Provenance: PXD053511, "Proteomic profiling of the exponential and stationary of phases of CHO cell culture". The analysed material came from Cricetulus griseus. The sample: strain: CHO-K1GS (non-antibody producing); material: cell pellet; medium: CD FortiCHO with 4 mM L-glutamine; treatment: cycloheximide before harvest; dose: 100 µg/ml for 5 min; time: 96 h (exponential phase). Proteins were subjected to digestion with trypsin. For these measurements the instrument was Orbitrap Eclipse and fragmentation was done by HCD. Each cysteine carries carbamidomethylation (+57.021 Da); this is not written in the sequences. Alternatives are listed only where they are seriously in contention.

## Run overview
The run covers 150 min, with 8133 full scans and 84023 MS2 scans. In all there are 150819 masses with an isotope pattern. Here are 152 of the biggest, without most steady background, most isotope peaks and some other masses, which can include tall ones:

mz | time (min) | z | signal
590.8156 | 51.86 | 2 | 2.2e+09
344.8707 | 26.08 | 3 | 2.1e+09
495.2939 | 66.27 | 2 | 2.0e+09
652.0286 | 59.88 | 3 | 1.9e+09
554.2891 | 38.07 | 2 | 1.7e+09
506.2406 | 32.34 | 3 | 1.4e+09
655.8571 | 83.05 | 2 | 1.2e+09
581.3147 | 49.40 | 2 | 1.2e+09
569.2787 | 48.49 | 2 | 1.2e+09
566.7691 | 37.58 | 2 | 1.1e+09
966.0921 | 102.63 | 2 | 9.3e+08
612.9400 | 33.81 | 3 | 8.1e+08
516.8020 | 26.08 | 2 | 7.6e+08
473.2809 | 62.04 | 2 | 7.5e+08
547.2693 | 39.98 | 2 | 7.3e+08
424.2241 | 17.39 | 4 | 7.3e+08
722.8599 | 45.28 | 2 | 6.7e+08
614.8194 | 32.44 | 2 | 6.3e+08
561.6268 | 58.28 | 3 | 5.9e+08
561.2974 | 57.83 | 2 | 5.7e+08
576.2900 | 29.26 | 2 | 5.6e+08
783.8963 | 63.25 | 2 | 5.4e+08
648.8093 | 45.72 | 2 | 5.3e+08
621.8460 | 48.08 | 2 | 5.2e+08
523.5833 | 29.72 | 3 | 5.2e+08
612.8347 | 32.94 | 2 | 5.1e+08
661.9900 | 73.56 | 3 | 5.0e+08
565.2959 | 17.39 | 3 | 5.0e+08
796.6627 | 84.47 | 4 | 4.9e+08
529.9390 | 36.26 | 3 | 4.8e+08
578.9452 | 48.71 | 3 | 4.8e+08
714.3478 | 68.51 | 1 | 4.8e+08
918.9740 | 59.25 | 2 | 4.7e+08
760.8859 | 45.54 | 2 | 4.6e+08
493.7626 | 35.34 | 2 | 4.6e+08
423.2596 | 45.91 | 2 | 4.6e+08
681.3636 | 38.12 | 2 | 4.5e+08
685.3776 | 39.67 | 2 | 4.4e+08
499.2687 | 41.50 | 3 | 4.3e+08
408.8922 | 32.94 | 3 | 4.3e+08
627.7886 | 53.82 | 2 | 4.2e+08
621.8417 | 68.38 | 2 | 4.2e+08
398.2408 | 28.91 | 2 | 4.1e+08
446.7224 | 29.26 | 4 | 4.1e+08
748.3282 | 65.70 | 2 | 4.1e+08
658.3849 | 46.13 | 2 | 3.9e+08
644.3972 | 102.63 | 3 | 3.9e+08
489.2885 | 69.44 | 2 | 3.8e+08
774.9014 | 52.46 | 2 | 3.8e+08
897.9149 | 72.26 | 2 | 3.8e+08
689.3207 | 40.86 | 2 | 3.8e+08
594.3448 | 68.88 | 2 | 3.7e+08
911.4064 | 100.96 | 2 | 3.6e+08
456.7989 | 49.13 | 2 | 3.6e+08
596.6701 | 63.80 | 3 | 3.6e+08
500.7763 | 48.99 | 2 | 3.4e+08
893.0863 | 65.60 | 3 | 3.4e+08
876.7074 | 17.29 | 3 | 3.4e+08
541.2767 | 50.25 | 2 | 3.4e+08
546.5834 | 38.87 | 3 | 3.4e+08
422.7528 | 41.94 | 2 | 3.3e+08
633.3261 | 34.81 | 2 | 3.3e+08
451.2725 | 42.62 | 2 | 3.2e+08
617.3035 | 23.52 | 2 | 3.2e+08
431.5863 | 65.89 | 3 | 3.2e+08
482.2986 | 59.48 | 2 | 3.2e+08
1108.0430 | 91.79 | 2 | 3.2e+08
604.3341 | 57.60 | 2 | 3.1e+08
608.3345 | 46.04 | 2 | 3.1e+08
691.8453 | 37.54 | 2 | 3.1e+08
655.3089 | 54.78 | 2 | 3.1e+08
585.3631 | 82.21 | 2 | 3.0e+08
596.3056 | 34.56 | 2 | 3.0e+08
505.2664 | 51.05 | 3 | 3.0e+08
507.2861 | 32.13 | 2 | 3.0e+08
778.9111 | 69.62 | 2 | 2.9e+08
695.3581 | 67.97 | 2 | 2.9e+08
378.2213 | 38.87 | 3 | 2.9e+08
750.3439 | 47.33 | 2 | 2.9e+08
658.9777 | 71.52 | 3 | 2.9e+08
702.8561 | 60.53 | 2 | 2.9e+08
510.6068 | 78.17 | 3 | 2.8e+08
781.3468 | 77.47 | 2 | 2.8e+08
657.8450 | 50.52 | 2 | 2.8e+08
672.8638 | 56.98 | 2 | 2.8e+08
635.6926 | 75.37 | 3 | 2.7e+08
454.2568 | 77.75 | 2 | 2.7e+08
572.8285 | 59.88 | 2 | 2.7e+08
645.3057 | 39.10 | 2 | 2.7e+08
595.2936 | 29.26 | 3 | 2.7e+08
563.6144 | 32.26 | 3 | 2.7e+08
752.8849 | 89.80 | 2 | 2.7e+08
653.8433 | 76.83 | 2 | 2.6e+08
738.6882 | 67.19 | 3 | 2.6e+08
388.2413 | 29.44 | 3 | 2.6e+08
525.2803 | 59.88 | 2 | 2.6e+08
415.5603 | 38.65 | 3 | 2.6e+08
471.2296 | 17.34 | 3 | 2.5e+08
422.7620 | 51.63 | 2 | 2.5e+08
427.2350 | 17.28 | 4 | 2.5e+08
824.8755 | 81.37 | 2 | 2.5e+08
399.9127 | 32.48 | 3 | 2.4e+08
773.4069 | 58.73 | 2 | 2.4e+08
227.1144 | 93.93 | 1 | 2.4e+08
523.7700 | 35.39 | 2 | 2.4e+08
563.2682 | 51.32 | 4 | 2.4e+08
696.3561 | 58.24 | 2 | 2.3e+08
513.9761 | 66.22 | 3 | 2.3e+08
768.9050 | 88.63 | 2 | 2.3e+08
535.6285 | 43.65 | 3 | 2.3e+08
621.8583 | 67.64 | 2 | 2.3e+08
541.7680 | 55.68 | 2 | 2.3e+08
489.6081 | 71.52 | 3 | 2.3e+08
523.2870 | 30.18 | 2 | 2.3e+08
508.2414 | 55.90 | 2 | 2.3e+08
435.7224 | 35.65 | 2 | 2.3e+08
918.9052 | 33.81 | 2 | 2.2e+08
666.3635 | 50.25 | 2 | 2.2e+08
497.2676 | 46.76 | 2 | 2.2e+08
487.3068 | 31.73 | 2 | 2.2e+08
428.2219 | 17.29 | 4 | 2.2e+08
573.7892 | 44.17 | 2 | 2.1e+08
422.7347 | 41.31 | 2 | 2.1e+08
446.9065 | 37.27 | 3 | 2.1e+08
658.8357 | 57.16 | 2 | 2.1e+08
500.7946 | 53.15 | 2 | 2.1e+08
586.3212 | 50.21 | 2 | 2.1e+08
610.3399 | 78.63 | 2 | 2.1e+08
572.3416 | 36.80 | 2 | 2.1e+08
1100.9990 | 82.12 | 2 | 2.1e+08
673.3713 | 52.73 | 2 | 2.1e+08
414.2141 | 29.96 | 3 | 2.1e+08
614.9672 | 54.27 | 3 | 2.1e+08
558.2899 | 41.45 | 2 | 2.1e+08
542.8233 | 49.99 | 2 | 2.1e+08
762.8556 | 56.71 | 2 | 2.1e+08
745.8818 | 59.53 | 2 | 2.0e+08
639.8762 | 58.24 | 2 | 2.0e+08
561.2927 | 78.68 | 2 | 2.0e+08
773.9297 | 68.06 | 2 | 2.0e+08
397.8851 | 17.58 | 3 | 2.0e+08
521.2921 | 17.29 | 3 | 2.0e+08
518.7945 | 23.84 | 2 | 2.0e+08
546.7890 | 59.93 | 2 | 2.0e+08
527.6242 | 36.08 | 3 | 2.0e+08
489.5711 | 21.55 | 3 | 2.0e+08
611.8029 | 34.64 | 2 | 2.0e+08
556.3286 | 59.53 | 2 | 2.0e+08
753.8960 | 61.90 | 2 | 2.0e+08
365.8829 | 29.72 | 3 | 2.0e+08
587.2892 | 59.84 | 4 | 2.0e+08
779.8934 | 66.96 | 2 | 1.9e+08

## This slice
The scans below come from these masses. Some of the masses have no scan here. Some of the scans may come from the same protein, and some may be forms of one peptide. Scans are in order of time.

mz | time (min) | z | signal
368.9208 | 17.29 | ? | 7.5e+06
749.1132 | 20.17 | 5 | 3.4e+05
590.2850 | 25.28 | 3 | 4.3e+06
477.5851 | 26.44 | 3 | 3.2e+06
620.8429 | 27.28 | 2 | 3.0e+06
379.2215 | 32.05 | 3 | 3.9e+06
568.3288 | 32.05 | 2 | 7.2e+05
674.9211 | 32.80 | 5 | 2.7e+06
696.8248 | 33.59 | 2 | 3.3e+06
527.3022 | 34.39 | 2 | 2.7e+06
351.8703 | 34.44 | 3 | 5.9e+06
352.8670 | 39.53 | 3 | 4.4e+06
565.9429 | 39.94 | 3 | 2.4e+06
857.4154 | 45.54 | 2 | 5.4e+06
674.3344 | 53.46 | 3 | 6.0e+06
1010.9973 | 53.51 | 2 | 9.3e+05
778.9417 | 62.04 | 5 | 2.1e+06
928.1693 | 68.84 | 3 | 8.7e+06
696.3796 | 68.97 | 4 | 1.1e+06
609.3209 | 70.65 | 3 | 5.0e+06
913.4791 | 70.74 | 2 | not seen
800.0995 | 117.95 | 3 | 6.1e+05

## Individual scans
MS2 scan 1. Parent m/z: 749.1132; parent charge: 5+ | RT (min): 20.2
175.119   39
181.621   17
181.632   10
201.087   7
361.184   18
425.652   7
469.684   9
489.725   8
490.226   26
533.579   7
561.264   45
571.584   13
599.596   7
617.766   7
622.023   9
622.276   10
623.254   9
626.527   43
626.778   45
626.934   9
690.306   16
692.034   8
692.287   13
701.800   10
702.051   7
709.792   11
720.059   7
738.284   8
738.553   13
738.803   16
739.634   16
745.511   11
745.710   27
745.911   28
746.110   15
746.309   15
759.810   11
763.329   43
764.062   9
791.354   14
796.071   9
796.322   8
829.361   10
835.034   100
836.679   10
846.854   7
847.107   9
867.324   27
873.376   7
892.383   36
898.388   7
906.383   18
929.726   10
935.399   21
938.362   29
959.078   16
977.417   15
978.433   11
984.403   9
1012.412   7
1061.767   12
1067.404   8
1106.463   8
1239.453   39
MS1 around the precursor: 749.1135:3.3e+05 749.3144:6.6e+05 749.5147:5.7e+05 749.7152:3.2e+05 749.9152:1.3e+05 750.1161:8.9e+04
Proposed peptide: DNQHQDEAEGDPGNRAESHEPGHQEADTEAEADR
Assignment confidence: 99%
From: Golgi integral membrane protein 4 (Golim4, G3HQ97)
Identified fragments:
* 835.034 = y23+++
* 561.264 = y5
* 763.329 = y14++
* 175.119 = y1
* 1239.453 = b11
* 892.383 = y25+++
* 938.362 = b8
* 745.911 = precursor-NH3^5 isotope
* 745.710 = precursor-NH3^5
* 867.324 = b7
* 490.226 = y4
* 935.399 = y26+++
* 906.383 = y8
* 361.184 = y3
* 739.634 = b20+++
* 959.078 = y27+++
* 690.306 = y6
* 977.417 = y9
* 746.110 = precursor-NH3^5 2nd isotope
* 746.309 = precursor-NH3^5 3rd isotope
* 791.354 = y7
* 745.511 = precursor-H2O^5
* 836.679 = b23+++
* 623.254 = b5
* 469.684 = b8++
* 626.934 = y17+++
* 984.403 = b27+++
* 738.284 = b6
* 1106.463 = y10
* 1067.404 = b9
* 617.766 = y11++
* 873.376 = y24+++
* 425.652 = b7-NH3++
* 201.087 = EA internal

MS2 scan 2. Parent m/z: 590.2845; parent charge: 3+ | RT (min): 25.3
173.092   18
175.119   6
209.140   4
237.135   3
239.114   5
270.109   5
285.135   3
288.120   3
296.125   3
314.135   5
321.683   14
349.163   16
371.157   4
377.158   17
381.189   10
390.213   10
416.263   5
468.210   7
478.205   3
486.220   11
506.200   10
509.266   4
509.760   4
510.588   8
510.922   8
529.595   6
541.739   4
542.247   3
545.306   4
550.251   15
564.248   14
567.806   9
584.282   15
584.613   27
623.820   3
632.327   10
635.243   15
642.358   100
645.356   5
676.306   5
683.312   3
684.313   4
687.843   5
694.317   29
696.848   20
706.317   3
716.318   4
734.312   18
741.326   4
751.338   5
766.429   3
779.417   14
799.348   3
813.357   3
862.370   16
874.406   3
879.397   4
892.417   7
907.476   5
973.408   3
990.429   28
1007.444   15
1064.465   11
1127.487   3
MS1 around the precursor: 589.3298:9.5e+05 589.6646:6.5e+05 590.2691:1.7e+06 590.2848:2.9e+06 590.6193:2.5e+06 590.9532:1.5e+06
Proposed peptide: (pyro)-QAGHEEVQQHPEQLR
Assignment confidence: 99%
From: Golgi integral membrane protein 4 (Golim4, G3HQ97)
Identified fragments:
* 642.358 = y5
* 990.429 = b9
* 584.613 = precursor-NH3+++
* 696.848 = y11++
* 734.312 = b7
* 377.158 = b4
* 349.163 = a4
* 862.370 = b8
* 635.243 = b6
* 584.282 = precursor-H2O+++
* 779.417 = y6
* 564.248 = b10++
* 321.683 = y5++
* 506.200 = b5
* 632.327 = y10++
* 390.213 = y6++
* 567.806 = y9++
* 510.922 = y12+++ isotope
* 510.588 = y12+++
* 529.595 = y13+++
* 175.119 = y1
* 687.843 = y11-H2O++
* 416.263 = y3
* 907.476 = y7
* 545.306 = y4
* 509.760 = y8-NH3++
* 741.326 = b13++
* 509.266 = y8-H2O++
* 478.205 = a5
* 1127.487 = b10
* 706.317 = a7
* 973.408 = b9-NH3
Likely interfering peptide: HTAAPTDPTDGP (2+), giving y2 173.092, b2 239.114, y3 288.120, b4 381.189, y5 486.220, b7 694.317, y8 799.348, b9 892.417, b10 1007.444, b11 1064.465

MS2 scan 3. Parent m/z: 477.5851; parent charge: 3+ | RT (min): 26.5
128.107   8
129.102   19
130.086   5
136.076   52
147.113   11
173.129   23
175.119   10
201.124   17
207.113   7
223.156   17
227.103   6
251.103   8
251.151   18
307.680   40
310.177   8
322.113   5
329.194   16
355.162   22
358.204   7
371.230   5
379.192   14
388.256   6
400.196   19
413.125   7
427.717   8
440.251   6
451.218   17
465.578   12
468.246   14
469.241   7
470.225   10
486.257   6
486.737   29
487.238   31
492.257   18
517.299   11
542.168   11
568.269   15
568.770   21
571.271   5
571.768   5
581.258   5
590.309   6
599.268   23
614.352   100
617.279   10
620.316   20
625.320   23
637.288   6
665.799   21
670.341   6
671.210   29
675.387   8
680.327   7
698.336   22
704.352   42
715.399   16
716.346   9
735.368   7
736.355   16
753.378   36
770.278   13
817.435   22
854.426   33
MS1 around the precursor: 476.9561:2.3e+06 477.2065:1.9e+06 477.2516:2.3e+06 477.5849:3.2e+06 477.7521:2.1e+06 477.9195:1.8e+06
Proposed peptide: ETKEEVTPEQLK
Assignment confidence: 99%
From: U3 small nucleolar RNA-associated protein 11 (Utp11, G3HE02)
Identified fragments:
* 614.352 = y5
* 307.680 = y5++
* 599.268 = b5-H2O
* 698.336 = b6-H2O
* 355.162 = PEQ internal
* 129.102 = y1-H2O
* 400.196 = b7-H2O++
* 715.399 = y6
* 468.246 = PEQL internal
* 517.299 = y4
* 147.113 = y1
* 617.279 = b5
* 470.225 = b4-H2O
* 716.346 = b6
* 358.204 = y6++
* 388.256 = y3
* 486.257 = KEEV internal
* 130.086 = y1-NH3
* 371.230 = y3-NH3
Likely interfering peptide: DCHEEVYAGSHQYPGR (4+), giving y1 175.119, y3 329.194, b3 413.125, y4 492.257, b4 542.168, y5 620.316, b5 671.210, b6 770.278

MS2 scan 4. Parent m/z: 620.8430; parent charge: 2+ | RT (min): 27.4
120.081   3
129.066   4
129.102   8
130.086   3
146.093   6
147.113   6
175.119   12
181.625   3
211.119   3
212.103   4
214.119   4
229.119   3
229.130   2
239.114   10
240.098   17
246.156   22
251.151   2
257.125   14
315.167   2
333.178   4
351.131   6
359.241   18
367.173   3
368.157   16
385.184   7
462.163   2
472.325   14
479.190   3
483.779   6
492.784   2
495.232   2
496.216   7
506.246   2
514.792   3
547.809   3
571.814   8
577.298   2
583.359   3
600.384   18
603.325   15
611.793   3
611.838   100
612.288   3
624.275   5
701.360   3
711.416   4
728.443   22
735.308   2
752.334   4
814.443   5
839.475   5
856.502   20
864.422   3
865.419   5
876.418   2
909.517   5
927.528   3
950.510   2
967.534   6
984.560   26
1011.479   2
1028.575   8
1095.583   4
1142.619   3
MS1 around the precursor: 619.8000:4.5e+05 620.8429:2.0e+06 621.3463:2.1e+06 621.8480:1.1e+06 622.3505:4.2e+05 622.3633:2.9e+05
Proposed peptide: QQQQQQLLAR
Assignment confidence: 99%
From: Golgi integral membrane protein 4 (Golim4, G3HQ97)
Identified fragments:
* 611.838 = precursor-H2O++
* 984.560 = y8
* 728.443 = y6
* 246.156 = y2
* 856.502 = y7
* 359.241 = y3
* 600.384 = y5
* 240.098 = b2-NH3
* 368.157 = b3-NH3
* 257.125 = b2
* 472.325 = y4
* 175.119 = y1
* 239.114 = b2-H2O
* 496.216 = b4-NH3
* 385.184 = b3
* 967.534 = y8-NH3
* 865.419 = b7-NH3
* 839.475 = y7-NH3
* 624.275 = b5-NH3
* 1095.583 = y9-NH3
* 711.416 = y6-NH3
* 752.334 = b6-NH3
* 367.173 = b3-H2O
* 583.359 = y5-NH3
* 492.784 = y8++
* 495.232 = b4-H2O
* 229.130 = a2
Likely interfering peptide: VNTLIRPDGEK (2+), giving y1 147.113, b2 214.119, b3 315.167, y3 333.178, y6 701.360, y7 814.443, b8 909.517, y8 927.528, y9 1028.575, y10 1142.619

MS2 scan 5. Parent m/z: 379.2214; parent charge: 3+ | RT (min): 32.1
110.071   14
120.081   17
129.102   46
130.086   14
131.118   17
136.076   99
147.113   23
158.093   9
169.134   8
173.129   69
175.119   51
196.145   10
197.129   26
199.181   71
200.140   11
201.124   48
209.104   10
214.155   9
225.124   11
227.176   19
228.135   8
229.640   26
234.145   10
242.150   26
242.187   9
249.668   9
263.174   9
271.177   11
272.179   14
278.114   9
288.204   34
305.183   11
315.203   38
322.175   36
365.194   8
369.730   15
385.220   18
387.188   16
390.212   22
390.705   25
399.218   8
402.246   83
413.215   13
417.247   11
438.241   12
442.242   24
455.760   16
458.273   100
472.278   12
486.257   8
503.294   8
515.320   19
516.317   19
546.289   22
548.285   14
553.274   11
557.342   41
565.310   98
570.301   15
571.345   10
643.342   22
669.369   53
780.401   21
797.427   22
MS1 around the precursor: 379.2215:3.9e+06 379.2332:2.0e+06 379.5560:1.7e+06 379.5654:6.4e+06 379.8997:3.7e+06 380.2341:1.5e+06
Proposed peptide: LKETVYNLR
Assignment confidence: 98%
From: Golgi integral membrane protein 4 (Golim4, G3HQ97)
Identified fragments:
* 136.076 = Y immonium
* 565.310 = y4
* 402.246 = y3
* 175.119 = y1
* 288.204 = y2
* 385.220 = y3-NH3
* 548.285 = y4-NH3
* 472.278 = b4
* 271.177 = y2-NH3
* 571.345 = b5
* 158.093 = y1-NH3
* 242.187 = b2

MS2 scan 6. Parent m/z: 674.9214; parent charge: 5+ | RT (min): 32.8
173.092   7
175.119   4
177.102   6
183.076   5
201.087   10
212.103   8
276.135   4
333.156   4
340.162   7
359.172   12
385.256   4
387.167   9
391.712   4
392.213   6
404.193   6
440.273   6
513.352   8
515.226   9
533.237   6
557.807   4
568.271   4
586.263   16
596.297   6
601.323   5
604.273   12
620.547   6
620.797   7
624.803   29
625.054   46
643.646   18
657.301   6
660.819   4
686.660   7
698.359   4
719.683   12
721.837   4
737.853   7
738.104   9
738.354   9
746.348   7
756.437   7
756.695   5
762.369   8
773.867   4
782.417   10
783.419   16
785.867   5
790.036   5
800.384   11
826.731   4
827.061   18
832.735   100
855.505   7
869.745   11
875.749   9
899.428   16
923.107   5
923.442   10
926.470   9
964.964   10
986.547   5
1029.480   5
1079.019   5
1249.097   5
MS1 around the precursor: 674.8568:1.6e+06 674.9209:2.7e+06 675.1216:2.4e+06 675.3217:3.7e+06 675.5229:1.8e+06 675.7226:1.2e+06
Proposed peptide: EAGFQAAAEPNQVEPREPEEHQVEEEHRK
Assignment confidence: 99%
From: Golgi integral membrane protein 4 (Golim4, G3HQ97)
Identified fragments:
* 832.735 = y20+++
* 643.646 = y15+++
* 899.428 = y22+++
* 586.263 = b6-H2O
* 604.273 = b6
* 719.683 = y17+++
* 800.384 = y19+++
* 201.087 = b2
* 964.964 = y15++
* 923.442 = y23+++ isotope
* 875.749 = y21+++
* 515.226 = b5-H2O
* 926.470 = y7
* 387.167 = b4-H2O
* 212.103 = PN internal
* 762.369 = y18+++
* 686.660 = y16+++
* 746.348 = b8
* 340.162 = PNQ internal
* 173.092 = a2
* 657.301 = b7-H2O
* 440.273 = y3
* 533.237 = b5
* 404.193 = AGFQ internal
* 596.297 = y9++
* 1029.480 = y16++
* 923.107 = y23+++
* 1079.019 = y17++
* 183.076 = b2-H2O
* 333.156 = GFQ internal
* 773.867 = y12++
* 276.135 = FQ internal
* 660.819 = y10++
* 698.359 = y5
* 568.271 = PNQVE internal

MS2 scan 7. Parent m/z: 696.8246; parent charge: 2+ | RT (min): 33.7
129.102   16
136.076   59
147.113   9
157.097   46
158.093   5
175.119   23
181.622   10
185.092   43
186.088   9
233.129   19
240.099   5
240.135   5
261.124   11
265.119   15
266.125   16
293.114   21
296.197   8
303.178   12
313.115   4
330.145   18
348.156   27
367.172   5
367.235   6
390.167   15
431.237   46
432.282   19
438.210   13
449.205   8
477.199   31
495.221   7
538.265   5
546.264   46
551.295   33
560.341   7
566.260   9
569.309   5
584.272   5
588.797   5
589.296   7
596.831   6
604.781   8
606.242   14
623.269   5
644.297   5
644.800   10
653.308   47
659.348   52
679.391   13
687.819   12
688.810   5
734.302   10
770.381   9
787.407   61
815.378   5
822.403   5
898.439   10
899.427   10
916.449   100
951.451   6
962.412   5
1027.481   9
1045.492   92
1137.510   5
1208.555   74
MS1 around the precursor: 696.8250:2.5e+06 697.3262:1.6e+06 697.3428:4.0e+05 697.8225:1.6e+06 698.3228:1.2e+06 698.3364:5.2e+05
Proposed peptide: SPYEEQLDQQR
Assignment confidence: 99%
From: Golgi integral membrane protein 4 (Golim4, G3HQ97)
Identified fragments:
* 916.449 = y7
* 1045.492 = y8
* 1208.555 = y9
* 787.407 = y6
* 136.076 = Y immonium
* 659.348 = y5
* 653.308 = y10++
* 431.237 = y3
* 157.097 = a2
* 546.264 = y4
* 185.092 = b2
* 477.199 = b4
* 348.156 = b3
* 175.119 = y1
* 293.114 = YE internal
* 233.129 = PY-CO internal
* 330.145 = b3-H2O
* 390.167 = PYE internal
* 265.119 = YE-CO internal
* 606.242 = b5
* 687.819 = precursor-H2O++
* 303.178 = y2
* 261.124 = PY internal
* 644.800 = y10-NH3++
* 734.302 = b6
* 898.439 = y7-H2O
* 899.427 = y7-NH3
* 1027.481 = y8-H2O
* 770.381 = y6-NH3
* 449.205 = a4
* 604.781 = y9++
* 962.412 = b8
* 158.093 = y1-NH3
* 644.297 = y10-H2O++

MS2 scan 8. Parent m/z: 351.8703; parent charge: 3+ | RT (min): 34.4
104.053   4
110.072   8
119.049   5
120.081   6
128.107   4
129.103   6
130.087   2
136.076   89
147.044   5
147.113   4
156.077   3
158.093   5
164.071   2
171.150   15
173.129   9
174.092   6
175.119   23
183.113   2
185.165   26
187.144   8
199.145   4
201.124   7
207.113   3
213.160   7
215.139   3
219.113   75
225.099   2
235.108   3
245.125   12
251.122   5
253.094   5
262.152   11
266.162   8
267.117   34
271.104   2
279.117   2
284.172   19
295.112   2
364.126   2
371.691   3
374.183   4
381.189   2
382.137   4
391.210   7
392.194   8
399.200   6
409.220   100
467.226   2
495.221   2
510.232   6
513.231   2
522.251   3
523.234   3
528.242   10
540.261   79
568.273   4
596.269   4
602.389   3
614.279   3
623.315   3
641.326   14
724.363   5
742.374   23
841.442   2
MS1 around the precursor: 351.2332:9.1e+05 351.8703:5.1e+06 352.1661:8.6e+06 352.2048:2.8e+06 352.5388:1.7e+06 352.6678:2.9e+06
Proposed peptide: LVVTLEDHK
Assignment confidence: 99%
From: Golgi integral membrane protein 4 (Golim4, G3HQ97)
Identified fragments:
* 185.165 = a2
* 742.374 = y6
* 284.172 = y2
* 641.326 = y5
* 528.242 = y4
* 266.162 = y2-H2O
* 110.072 = H immonium
* 213.160 = b2
* 399.200 = y3
* 510.232 = y4-H2O
* 129.103 = y1-H2O
* 724.363 = y6-H2O
* 147.113 = y1
* 623.315 = y5-H2O
* 371.691 = y6++
* 381.189 = y3-H2O
* 130.087 = y1-NH3
* 841.442 = y7

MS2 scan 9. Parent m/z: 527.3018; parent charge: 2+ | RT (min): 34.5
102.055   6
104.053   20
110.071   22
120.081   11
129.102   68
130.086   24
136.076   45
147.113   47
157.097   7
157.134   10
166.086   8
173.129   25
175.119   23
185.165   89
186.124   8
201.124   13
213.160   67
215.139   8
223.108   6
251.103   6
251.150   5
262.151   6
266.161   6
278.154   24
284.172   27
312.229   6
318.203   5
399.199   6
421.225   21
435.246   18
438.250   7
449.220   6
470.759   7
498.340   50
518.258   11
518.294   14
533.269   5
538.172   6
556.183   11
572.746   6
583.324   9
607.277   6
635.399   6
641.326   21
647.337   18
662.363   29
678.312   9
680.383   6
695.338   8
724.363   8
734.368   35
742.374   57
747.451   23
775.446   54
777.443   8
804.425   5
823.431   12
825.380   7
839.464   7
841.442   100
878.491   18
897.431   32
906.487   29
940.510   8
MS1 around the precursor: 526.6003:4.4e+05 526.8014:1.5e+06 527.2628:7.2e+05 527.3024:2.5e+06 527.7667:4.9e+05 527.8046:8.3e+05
The same neutral mass as scan 8, in a different charge state and at about the same time. Shared peaks include scan 8's b2, y1, y2, y3, y5, y6 and y7.
Proposed peptide: LVVTLEDHK
Assignment confidence: 99%
From: Golgi integral membrane protein 4 (Golim4, G3HQ97)
Identified fragments:
* 841.442 = y7
* 185.165 = a2
* 129.102 = y1-H2O
* 213.160 = b2
* 742.374 = y6
* 147.113 = y1
* 284.172 = y2
* 173.129 = VT-CO internal
* 130.086 = y1-NH3
* 110.071 = H immonium
* 641.326 = y5
* 421.225 = y7++
* 518.294 = precursor-H2O++
* 201.124 = VT internal
* 823.431 = y7-H2O
* 940.510 = y8
* 215.139 = TL internal
* 724.363 = y6-H2O
* 470.759 = y8++
* 399.199 = y3
* 312.229 = b3
* 266.161 = y2-H2O
* 102.055 = E immonium

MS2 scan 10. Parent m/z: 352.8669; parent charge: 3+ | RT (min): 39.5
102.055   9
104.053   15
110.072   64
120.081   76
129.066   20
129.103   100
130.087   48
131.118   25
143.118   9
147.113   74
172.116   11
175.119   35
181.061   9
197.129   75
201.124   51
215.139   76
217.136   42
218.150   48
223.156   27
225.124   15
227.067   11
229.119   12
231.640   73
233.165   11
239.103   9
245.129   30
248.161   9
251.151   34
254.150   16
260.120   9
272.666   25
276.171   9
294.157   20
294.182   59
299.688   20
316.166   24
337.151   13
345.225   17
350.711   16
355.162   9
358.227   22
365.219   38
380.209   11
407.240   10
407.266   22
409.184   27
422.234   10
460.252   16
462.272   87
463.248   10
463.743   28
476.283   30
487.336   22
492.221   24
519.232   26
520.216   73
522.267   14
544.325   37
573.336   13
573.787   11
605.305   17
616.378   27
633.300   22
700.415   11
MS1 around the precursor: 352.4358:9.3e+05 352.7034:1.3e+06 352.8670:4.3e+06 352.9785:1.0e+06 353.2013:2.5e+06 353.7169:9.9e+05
Proposed peptide: LQDGVHIFK
Assignment confidence: 99%
From: U3 small nucleolar RNA-associated protein 11 (Utp11, G3HE02)
Identified fragments:
* 129.103 = y1-H2O
* 120.081 = F immonium
* 147.113 = y1
* 110.072 = H immonium
* 294.182 = y2
* 130.087 = y1-NH3
* 544.325 = y4
* 463.743 = y8-NH3++
* 409.184 = DGVH internal
* 272.666 = y4++
* 633.300 = b6-NH3
* 407.266 = y3
* 294.157 = GVH internal
* 350.711 = y6++
* 225.124 = b2-NH3
* 700.415 = y6
* 463.248 = y8-H2O++
* 407.240 = GVHI internal
* 276.171 = y2-H2O

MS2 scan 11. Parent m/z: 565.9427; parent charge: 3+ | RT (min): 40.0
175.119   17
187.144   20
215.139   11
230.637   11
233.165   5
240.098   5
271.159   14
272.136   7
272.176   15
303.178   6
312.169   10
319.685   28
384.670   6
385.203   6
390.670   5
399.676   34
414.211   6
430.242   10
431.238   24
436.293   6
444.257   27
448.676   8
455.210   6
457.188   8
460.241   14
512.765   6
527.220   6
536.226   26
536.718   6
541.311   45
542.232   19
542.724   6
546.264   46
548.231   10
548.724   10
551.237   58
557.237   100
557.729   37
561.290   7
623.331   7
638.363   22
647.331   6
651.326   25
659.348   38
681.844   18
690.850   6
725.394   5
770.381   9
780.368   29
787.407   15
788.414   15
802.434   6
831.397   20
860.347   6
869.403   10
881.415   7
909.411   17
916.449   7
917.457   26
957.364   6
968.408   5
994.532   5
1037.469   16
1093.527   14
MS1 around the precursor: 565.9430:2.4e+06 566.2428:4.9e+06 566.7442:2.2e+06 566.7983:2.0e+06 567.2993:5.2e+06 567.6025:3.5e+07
Relative to scan 7, this peptide measures about 303.17 Da heavier. The peaks in common include scan 7's y1, y2, y3, y4, y5, y6 and y7. Shifted by that mass: that scan's b3 to 651.326 (b5 here), b4 to 780.368 (b6 here), b5 to 909.411 (b7 here), b6 to 1037.469 (b8 here).
Proposed peptide: FRSPYEEQLDQQR
Assignment confidence: 99%
From: Golgi integral membrane protein 4 (Golim4, G3HQ97)
Identified fragments:
* 546.264 = y4
* 659.348 = y5
* 780.368 = b6
* 651.326 = b5
* 431.238 = y3
* 909.411 = b7
* 175.119 = y1
* 1037.469 = b8
* 787.407 = y6
* 770.381 = y6-NH3
* 881.415 = a7
* 623.331 = a5
* 916.449 = y7
* 414.211 = y3-NH3
* 385.203 = y6-H2O++
* 303.178 = y2
* 455.210 = b7++

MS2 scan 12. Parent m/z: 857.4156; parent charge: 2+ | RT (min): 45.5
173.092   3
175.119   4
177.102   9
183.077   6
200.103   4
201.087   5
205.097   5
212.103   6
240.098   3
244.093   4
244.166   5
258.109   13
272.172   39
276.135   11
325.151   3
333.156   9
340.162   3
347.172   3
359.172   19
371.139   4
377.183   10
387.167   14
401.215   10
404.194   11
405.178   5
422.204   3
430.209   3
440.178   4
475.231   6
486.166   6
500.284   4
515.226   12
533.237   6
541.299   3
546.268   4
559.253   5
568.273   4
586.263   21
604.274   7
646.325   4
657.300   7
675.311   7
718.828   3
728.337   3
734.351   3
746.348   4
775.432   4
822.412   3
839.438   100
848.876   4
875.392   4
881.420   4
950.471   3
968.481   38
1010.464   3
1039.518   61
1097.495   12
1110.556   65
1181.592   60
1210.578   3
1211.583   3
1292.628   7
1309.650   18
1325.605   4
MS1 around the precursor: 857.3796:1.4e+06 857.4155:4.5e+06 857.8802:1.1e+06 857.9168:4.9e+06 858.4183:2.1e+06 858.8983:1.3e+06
Compared with scan 6, this peptide measures about 1656.75 Da lighter. Shared peaks include that scan's b2, b5, b6 and b8.
Proposed peptide: EAGFQAAAEPNQVEPR
Assignment confidence: 99%
From: Golgi integral membrane protein 4 (Golim4, G3HQ97)
Identified fragments:
* 839.438 = y7
* 1110.556 = y10
* 1039.518 = y9
* 1181.592 = y11
* 272.172 = y2
* 968.481 = y8
* 586.263 = b6-H2O
* 1309.650 = y12
* 387.167 = b4-H2O
* 258.109 = b3
* 515.226 = b5-H2O
* 404.194 = AGFQ internal
* 276.135 = FQ internal
* 401.215 = y3
* 377.183 = a4
* 333.156 = GFQ internal
* 177.102 = GF-CO internal
* 657.300 = b7-H2O
* 604.274 = b6
* 1292.628 = y12-NH3
* 675.311 = b7
* 533.237 = b5
* 212.103 = PN internal
* 183.077 = b2-H2O
* 205.097 = GF internal
* 201.087 = b2
* 405.178 = b4
* 875.392 = b9
* 646.325 = y12-H2O++
* 500.284 = y4
* 175.119 = y1
* 200.103 = QA internal
* 568.273 = PNQVE internal
* 746.348 = b8
* 728.337 = b8-H2O
* 822.412 = y7-NH3
* 950.471 = y8-H2O
* 173.092 = a2
* 347.172 = FQA internal
* 240.098 = b3-H2O
* 340.162 = PNQ internal

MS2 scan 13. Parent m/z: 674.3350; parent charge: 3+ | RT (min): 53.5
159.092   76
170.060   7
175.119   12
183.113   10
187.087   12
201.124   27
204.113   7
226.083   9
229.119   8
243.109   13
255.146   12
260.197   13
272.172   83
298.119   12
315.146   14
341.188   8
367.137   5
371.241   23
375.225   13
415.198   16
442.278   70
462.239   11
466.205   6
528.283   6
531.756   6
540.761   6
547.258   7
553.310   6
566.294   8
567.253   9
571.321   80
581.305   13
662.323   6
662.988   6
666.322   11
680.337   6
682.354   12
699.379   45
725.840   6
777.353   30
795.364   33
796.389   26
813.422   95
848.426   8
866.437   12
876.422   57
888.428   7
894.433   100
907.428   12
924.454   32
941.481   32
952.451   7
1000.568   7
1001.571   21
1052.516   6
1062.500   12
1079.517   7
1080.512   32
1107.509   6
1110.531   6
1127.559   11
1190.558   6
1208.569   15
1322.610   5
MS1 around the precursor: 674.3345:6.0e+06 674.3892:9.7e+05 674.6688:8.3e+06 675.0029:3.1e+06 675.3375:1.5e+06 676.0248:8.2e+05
Proposed peptide: EVSLHNDVWQNQEAVPR
Assignment confidence: 99%
From: Golgi integral membrane protein 4 (Golim4, G3HQ97)
Identified fragments:
* 894.433 = b8
* 813.422 = y7
* 272.172 = y2
* 571.321 = y5
* 159.092 = W immonium
* 442.278 = y4
* 876.422 = b8-H2O
* 699.379 = y6
* 795.364 = b7
* 1080.512 = b9
* 941.481 = y8
* 924.454 = y8-NH3
* 777.353 = b7-H2O
* 201.124 = a2
* 796.389 = y7-NH3
* 371.241 = y3
* 1208.569 = b10
* 315.146 = WQ internal
* 243.109 = QN internal
* 1062.500 = b9-H2O
* 255.146 = y2-NH3
* 682.354 = y6-NH3
* 175.119 = y1
* 866.437 = a8
* 462.239 = y8-H2O++
* 1127.559 = y9
* 229.119 = b2
* 566.294 = b5
* 341.188 = y6-H2O++
* 888.428 = y15-NH3++
* 540.761 = b9++
* 1110.531 = y9-NH3
* 1052.516 = a9
* 680.337 = b6
* 553.310 = y5-H2O
* 531.756 = b9-H2O++
* 725.840 = b12++
* 662.323 = b6-H2O
* 1190.558 = b10-H2O
* 466.205 = HNDV internal
* 1322.610 = b11
* 367.137 = HND internal

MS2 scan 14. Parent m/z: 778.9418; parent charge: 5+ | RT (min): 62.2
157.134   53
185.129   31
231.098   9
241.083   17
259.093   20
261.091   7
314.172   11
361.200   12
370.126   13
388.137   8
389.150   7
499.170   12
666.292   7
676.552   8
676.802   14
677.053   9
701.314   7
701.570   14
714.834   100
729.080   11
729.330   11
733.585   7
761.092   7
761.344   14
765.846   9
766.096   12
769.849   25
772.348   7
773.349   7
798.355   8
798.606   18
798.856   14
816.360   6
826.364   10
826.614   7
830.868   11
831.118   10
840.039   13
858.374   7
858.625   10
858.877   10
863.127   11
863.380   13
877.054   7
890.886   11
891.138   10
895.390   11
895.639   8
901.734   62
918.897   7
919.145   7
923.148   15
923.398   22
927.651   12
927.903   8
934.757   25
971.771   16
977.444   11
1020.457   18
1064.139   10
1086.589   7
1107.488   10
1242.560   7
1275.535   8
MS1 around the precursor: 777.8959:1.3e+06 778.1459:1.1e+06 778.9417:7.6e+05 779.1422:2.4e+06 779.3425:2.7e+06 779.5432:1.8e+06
Proposed peptide: ALEEEEMEQVGQAEHLEEEHDPSPEEQDREWR
Assignment confidence: 90%
From: Golgi integral membrane protein 4 (Golim4, G3HQ97)
Identified fragments:
* 714.834 = y11++
* 901.734 = y22+++
* 157.134 = a2
* 185.129 = b2
* 934.757 = y23+++
* 259.093 = EE internal
* 1020.457 = y25+++
* 241.083 = EE-H2O internal
* 370.126 = EEE-H2O internal
* 840.039 = y20+++
* 361.200 = y2
* 977.444 = y24+++
* 314.172 = b3
* 1064.139 = y26+++
* 231.098 = EE-CO internal
* 388.137 = EEE internal
* 261.091 = EM internal
* 773.349 = y18+++
* 389.150 = MEQ internal
* 772.348 = y12++
* 816.360 = y19+++

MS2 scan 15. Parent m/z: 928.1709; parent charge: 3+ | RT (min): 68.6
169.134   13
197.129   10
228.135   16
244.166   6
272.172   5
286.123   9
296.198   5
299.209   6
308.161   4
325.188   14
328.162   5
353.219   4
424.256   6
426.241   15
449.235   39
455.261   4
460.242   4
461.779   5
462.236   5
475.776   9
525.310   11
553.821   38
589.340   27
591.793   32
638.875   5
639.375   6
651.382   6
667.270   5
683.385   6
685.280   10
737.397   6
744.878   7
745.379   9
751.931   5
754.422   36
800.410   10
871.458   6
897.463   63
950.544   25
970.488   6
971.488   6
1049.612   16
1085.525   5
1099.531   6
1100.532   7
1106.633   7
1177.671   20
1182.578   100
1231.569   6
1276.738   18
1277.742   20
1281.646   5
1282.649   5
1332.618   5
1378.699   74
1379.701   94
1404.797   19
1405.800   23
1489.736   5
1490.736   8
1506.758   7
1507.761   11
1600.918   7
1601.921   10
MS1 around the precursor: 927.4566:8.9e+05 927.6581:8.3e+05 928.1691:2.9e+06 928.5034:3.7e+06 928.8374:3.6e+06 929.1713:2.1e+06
Proposed peptide: KAVQGGAAAPVVGAVQPVPGMPPMTQAPR
Assignment confidence: 99%
From: U1 small nuclear ribonucleoprotein A (Snrpa, A0A3L7H6Q2)
Identified fragments:
* 1182.578 = y11
* 1379.701 = y13 isotope
* 1378.699 = y13
* 897.463 = y8
* 449.235 = y8++
* 553.821 = b13++
* 754.422 = b9
* 591.793 = y11++
* 589.340 = b14++
* 950.544 = b11
* 1405.800 = b16 isotope
* 1277.742 = b15 isotope
* 1177.671 = b14
* 1404.797 = b16
* 1276.738 = b15
* 228.135 = VQ internal
* 1049.612 = b12
* 426.241 = b10++
* 325.188 = VQP internal
* 169.134 = PV-CO internal
* 525.310 = b12++
* 1507.761 = y14 isotope
* 1601.921 = b18 isotope
* 197.129 = PV internal
* 800.410 = y7
* 475.776 = b11++
* 745.379 = y14-H2O++ isotope
* 286.123 = PGM internal
* 1490.736 = y14-NH3 isotope
* 1506.758 = y14
* 1600.918 = b18
* 1106.633 = b13
* 744.878 = y14-H2O++
* 683.385 = b8
* 424.256 = VQPV internal
* 299.209 = b3
* 639.375 = b15++ isotope
* 737.397 = b9-NH3
* 638.875 = b15++
* 1489.736 = y14-NH3
* 1282.649 = y12 isotope
* 296.198 = PVV internal
* 272.172 = y2
* 1085.525 = y10
* 1281.646 = y12
* 353.219 = PVVG internal

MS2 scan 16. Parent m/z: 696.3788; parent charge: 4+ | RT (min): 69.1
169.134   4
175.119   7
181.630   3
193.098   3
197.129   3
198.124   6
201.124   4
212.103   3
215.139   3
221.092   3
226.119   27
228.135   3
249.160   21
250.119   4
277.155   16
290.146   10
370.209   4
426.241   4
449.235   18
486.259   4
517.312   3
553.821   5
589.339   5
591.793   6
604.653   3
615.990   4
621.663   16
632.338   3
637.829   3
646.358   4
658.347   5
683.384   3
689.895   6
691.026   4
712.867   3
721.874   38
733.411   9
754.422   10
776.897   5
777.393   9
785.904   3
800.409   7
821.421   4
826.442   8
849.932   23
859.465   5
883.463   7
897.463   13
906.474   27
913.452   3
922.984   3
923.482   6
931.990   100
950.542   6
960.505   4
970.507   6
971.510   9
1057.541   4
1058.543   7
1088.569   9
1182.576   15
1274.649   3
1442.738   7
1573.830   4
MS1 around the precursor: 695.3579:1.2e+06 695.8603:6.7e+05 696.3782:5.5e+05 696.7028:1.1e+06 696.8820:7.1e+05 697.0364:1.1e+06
The same neutral mass as scan 15, in a different charge state and at about the same time. Shared peaks include scan 15's b11, b13++, b14++, y7, y8, y8++, y11 and y11++.
Proposed peptide: KAVQGGAAAPVVGAVQPVPGMPPMTQAPR
Assignment confidence: 90%
From: U1 small nuclear ribonucleoprotein A (Snrpa, A0A3L7H6Q2)
Identified fragments:
* 449.235 = y8++
* 1182.576 = y11
* 897.463 = y8
* 754.422 = b9
* 800.409 = y7
* 175.119 = y1
* 591.793 = y11++
* 950.542 = b11
* 553.821 = b13++
* 589.339 = b14++
* 426.241 = b10++
* 683.384 = b8

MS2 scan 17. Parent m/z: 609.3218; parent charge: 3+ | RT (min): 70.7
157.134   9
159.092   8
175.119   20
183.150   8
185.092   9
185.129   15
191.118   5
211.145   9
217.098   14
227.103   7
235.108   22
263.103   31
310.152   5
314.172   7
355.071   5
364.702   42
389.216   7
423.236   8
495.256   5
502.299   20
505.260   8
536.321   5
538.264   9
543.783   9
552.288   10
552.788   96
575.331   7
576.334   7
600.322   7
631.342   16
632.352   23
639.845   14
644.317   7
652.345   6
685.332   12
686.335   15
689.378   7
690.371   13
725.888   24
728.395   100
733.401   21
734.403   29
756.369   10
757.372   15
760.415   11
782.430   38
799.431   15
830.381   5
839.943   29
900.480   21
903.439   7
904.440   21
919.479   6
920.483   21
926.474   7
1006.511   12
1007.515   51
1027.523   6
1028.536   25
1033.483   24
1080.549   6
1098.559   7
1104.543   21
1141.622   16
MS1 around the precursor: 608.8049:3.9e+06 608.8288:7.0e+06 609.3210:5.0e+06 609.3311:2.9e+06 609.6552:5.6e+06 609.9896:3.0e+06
Proposed peptide: FDIATHLQTAPELVDR
Assignment confidence: 99%
From: U3 small nucleolar RNA-associated protein 11 (Utp11, G3HE02)
Identified fragments:
* 728.395 = y6
* 364.702 = y6++
* 782.430 = y14++
* 263.103 = b2
* 839.943 = y15++
* 1028.536 = y9
* 725.888 = y13++
* 235.108 = a2
* 900.480 = y8
* 175.119 = y1
* 502.299 = y4
* 631.342 = y5
* 1141.622 = y10
* 799.431 = y7
* 185.129 = IA internal
* 639.845 = y11++
* 690.371 = y12++
* 685.332 = b6
* 157.134 = IA-CO internal
* 423.236 = IATH internal
* 505.260 = b9-H2O++
* 1098.559 = b10
* 227.103 = PE internal
* 926.474 = b8
* 389.216 = y3
* 1027.523 = b9
* 1080.549 = b10-H2O
* 310.152 = ATH internal
Likely interfering peptide: IPSWTGPGFVR (2+), giving b2 211.145, y5 575.331, y6 632.352, y7 733.401, y8 919.479, y9 1006.511

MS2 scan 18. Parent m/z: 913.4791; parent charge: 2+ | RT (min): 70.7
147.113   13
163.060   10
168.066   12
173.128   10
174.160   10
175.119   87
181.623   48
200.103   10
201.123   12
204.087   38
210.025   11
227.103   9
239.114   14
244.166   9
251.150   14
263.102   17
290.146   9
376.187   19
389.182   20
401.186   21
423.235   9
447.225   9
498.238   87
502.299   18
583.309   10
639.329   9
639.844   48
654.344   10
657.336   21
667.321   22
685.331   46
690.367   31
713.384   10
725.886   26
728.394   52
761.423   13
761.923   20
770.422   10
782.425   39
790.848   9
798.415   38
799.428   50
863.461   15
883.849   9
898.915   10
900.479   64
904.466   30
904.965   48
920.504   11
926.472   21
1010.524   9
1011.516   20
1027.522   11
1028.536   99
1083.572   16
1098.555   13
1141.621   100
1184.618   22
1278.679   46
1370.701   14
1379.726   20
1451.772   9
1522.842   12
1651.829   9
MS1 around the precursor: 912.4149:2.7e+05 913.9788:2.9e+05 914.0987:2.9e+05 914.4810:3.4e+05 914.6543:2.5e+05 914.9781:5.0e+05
Same neutral mass as scan 17, at another charge and at about the same time. Recurring here: scan 17's y7, y8, y9, y10, y11++, y12++, y13++ and y14++.
Proposed peptide: FDIATHLQTAPELVDR
Assignment confidence: 99%
From: U3 small nucleolar RNA-associated protein 11 (Utp11, G3HE02)
Identified fragments:
* 1141.621 = y10
* 1028.536 = y9
* 175.119 = y1
* 900.479 = y8
* 728.394 = y6
* 799.428 = y7
* 639.844 = y11++
* 904.965 = precursor-NH3++
* 685.331 = b6
* 1278.679 = y11
* 782.425 = y14++
* 798.415 = b7
* 690.367 = y12++
* 904.466 = precursor-H2O++
* 725.886 = y13++
* 667.321 = b6-H2O
* 657.336 = a6
* 926.472 = b8
* 1011.516 = y9-NH3
* 1379.726 = y12
* 376.187 = b3
* 502.299 = y4
* 263.102 = b2
* 251.150 = HL internal
* 239.114 = TH internal
* 1098.555 = b10
* 1027.522 = b9
* 770.422 = a7
* 423.235 = IATH internal
* 227.103 = PE internal
* 1010.524 = y9-H2O
* 447.225 = b4
* 290.146 = y2
* 1651.829 = b15

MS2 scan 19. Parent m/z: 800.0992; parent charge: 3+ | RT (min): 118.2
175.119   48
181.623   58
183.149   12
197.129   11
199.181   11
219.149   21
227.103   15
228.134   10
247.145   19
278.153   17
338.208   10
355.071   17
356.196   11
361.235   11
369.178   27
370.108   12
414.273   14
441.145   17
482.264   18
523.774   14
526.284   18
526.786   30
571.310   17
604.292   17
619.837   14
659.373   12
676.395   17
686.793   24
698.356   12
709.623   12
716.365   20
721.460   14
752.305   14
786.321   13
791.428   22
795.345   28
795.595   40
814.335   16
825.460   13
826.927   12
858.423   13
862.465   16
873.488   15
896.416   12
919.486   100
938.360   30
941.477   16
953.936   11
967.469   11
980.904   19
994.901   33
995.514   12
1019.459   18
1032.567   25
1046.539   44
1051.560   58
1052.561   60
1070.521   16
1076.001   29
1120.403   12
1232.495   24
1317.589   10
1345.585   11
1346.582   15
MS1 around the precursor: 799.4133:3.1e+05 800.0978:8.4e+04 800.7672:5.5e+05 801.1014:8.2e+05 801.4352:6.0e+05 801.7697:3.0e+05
Proposed peptide: no peptide assigned
Part of the spectrum fits: QLTEMLPSILNQLGADSLTSLR (3+), giving y1 175.119, y6 676.395, b6 716.365, y7 791.428, y8 862.465, y9 919.486, y10 1032.567

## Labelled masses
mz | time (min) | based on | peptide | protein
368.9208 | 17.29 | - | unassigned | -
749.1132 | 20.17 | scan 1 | DNQHQDEAEGDPGNRAESHEPGHQEADTEAEADR | Golim4
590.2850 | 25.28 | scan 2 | (pyro)-QAGHEEVQQHPEQLR | Golim4
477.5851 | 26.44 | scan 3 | ETKEEVTPEQLK | Utp11
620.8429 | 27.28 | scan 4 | QQQQQQLLAR | Golim4
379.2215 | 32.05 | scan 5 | LKETVYNLR | Golim4
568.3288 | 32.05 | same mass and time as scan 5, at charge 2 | LKETVYNLR | Golim4
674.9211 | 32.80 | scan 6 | EAGFQAAAEPNQVEPREPEEHQVEEEHRK | Golim4
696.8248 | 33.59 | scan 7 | SPYEEQLDQQR | Golim4
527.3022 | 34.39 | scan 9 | LVVTLEDHK | Golim4
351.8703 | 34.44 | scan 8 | LVVTLEDHK | Golim4
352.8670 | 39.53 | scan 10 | LQDGVHIFK | Utp11
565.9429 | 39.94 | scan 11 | FRSPYEEQLDQQR | Golim4
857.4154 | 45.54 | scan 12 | EAGFQAAAEPNQVEPR | Golim4
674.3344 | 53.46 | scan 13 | EVSLHNDVWQNQEAVPR | Golim4
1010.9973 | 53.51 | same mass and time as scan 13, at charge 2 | EVSLHNDVWQNQEAVPR | Golim4
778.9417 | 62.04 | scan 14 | ALEEEEMEQVGQAEHLEEEHDPSPEEQDREWR | Golim4
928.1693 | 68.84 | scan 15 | KAVQGGAAAPVVGAVQPVPGMPPMTQAPR | Snrpa
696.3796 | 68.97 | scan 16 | KAVQGGAAAPVVGAVQPVPGMPPMTQAPR | Snrpa
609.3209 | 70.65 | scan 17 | FDIATHLQTAPELVDR | Utp11
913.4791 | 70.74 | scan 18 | FDIATHLQTAPELVDR | Utp11
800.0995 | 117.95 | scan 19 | unassigned | -

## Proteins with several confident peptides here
- Scans 1, 2, 4, 5, 6, 7, 8, 9, 11, 12, 13 and 14: 11 peptides of Golgi integral membrane protein 4 (Golim4, G3HQ97). These scans cover residues 171-179, 213-221, 280-296, 309-369, 398-410, 441-450, 457-471 and 503-536 of its 687 residues.
- Scans 3, 10, 17 and 18: 3 peptides of U3 small nucleolar RNA-associated protein 11 (Utp11, G3HE02). These scans cover residues 75-95 and 149-164 of its 253 residues.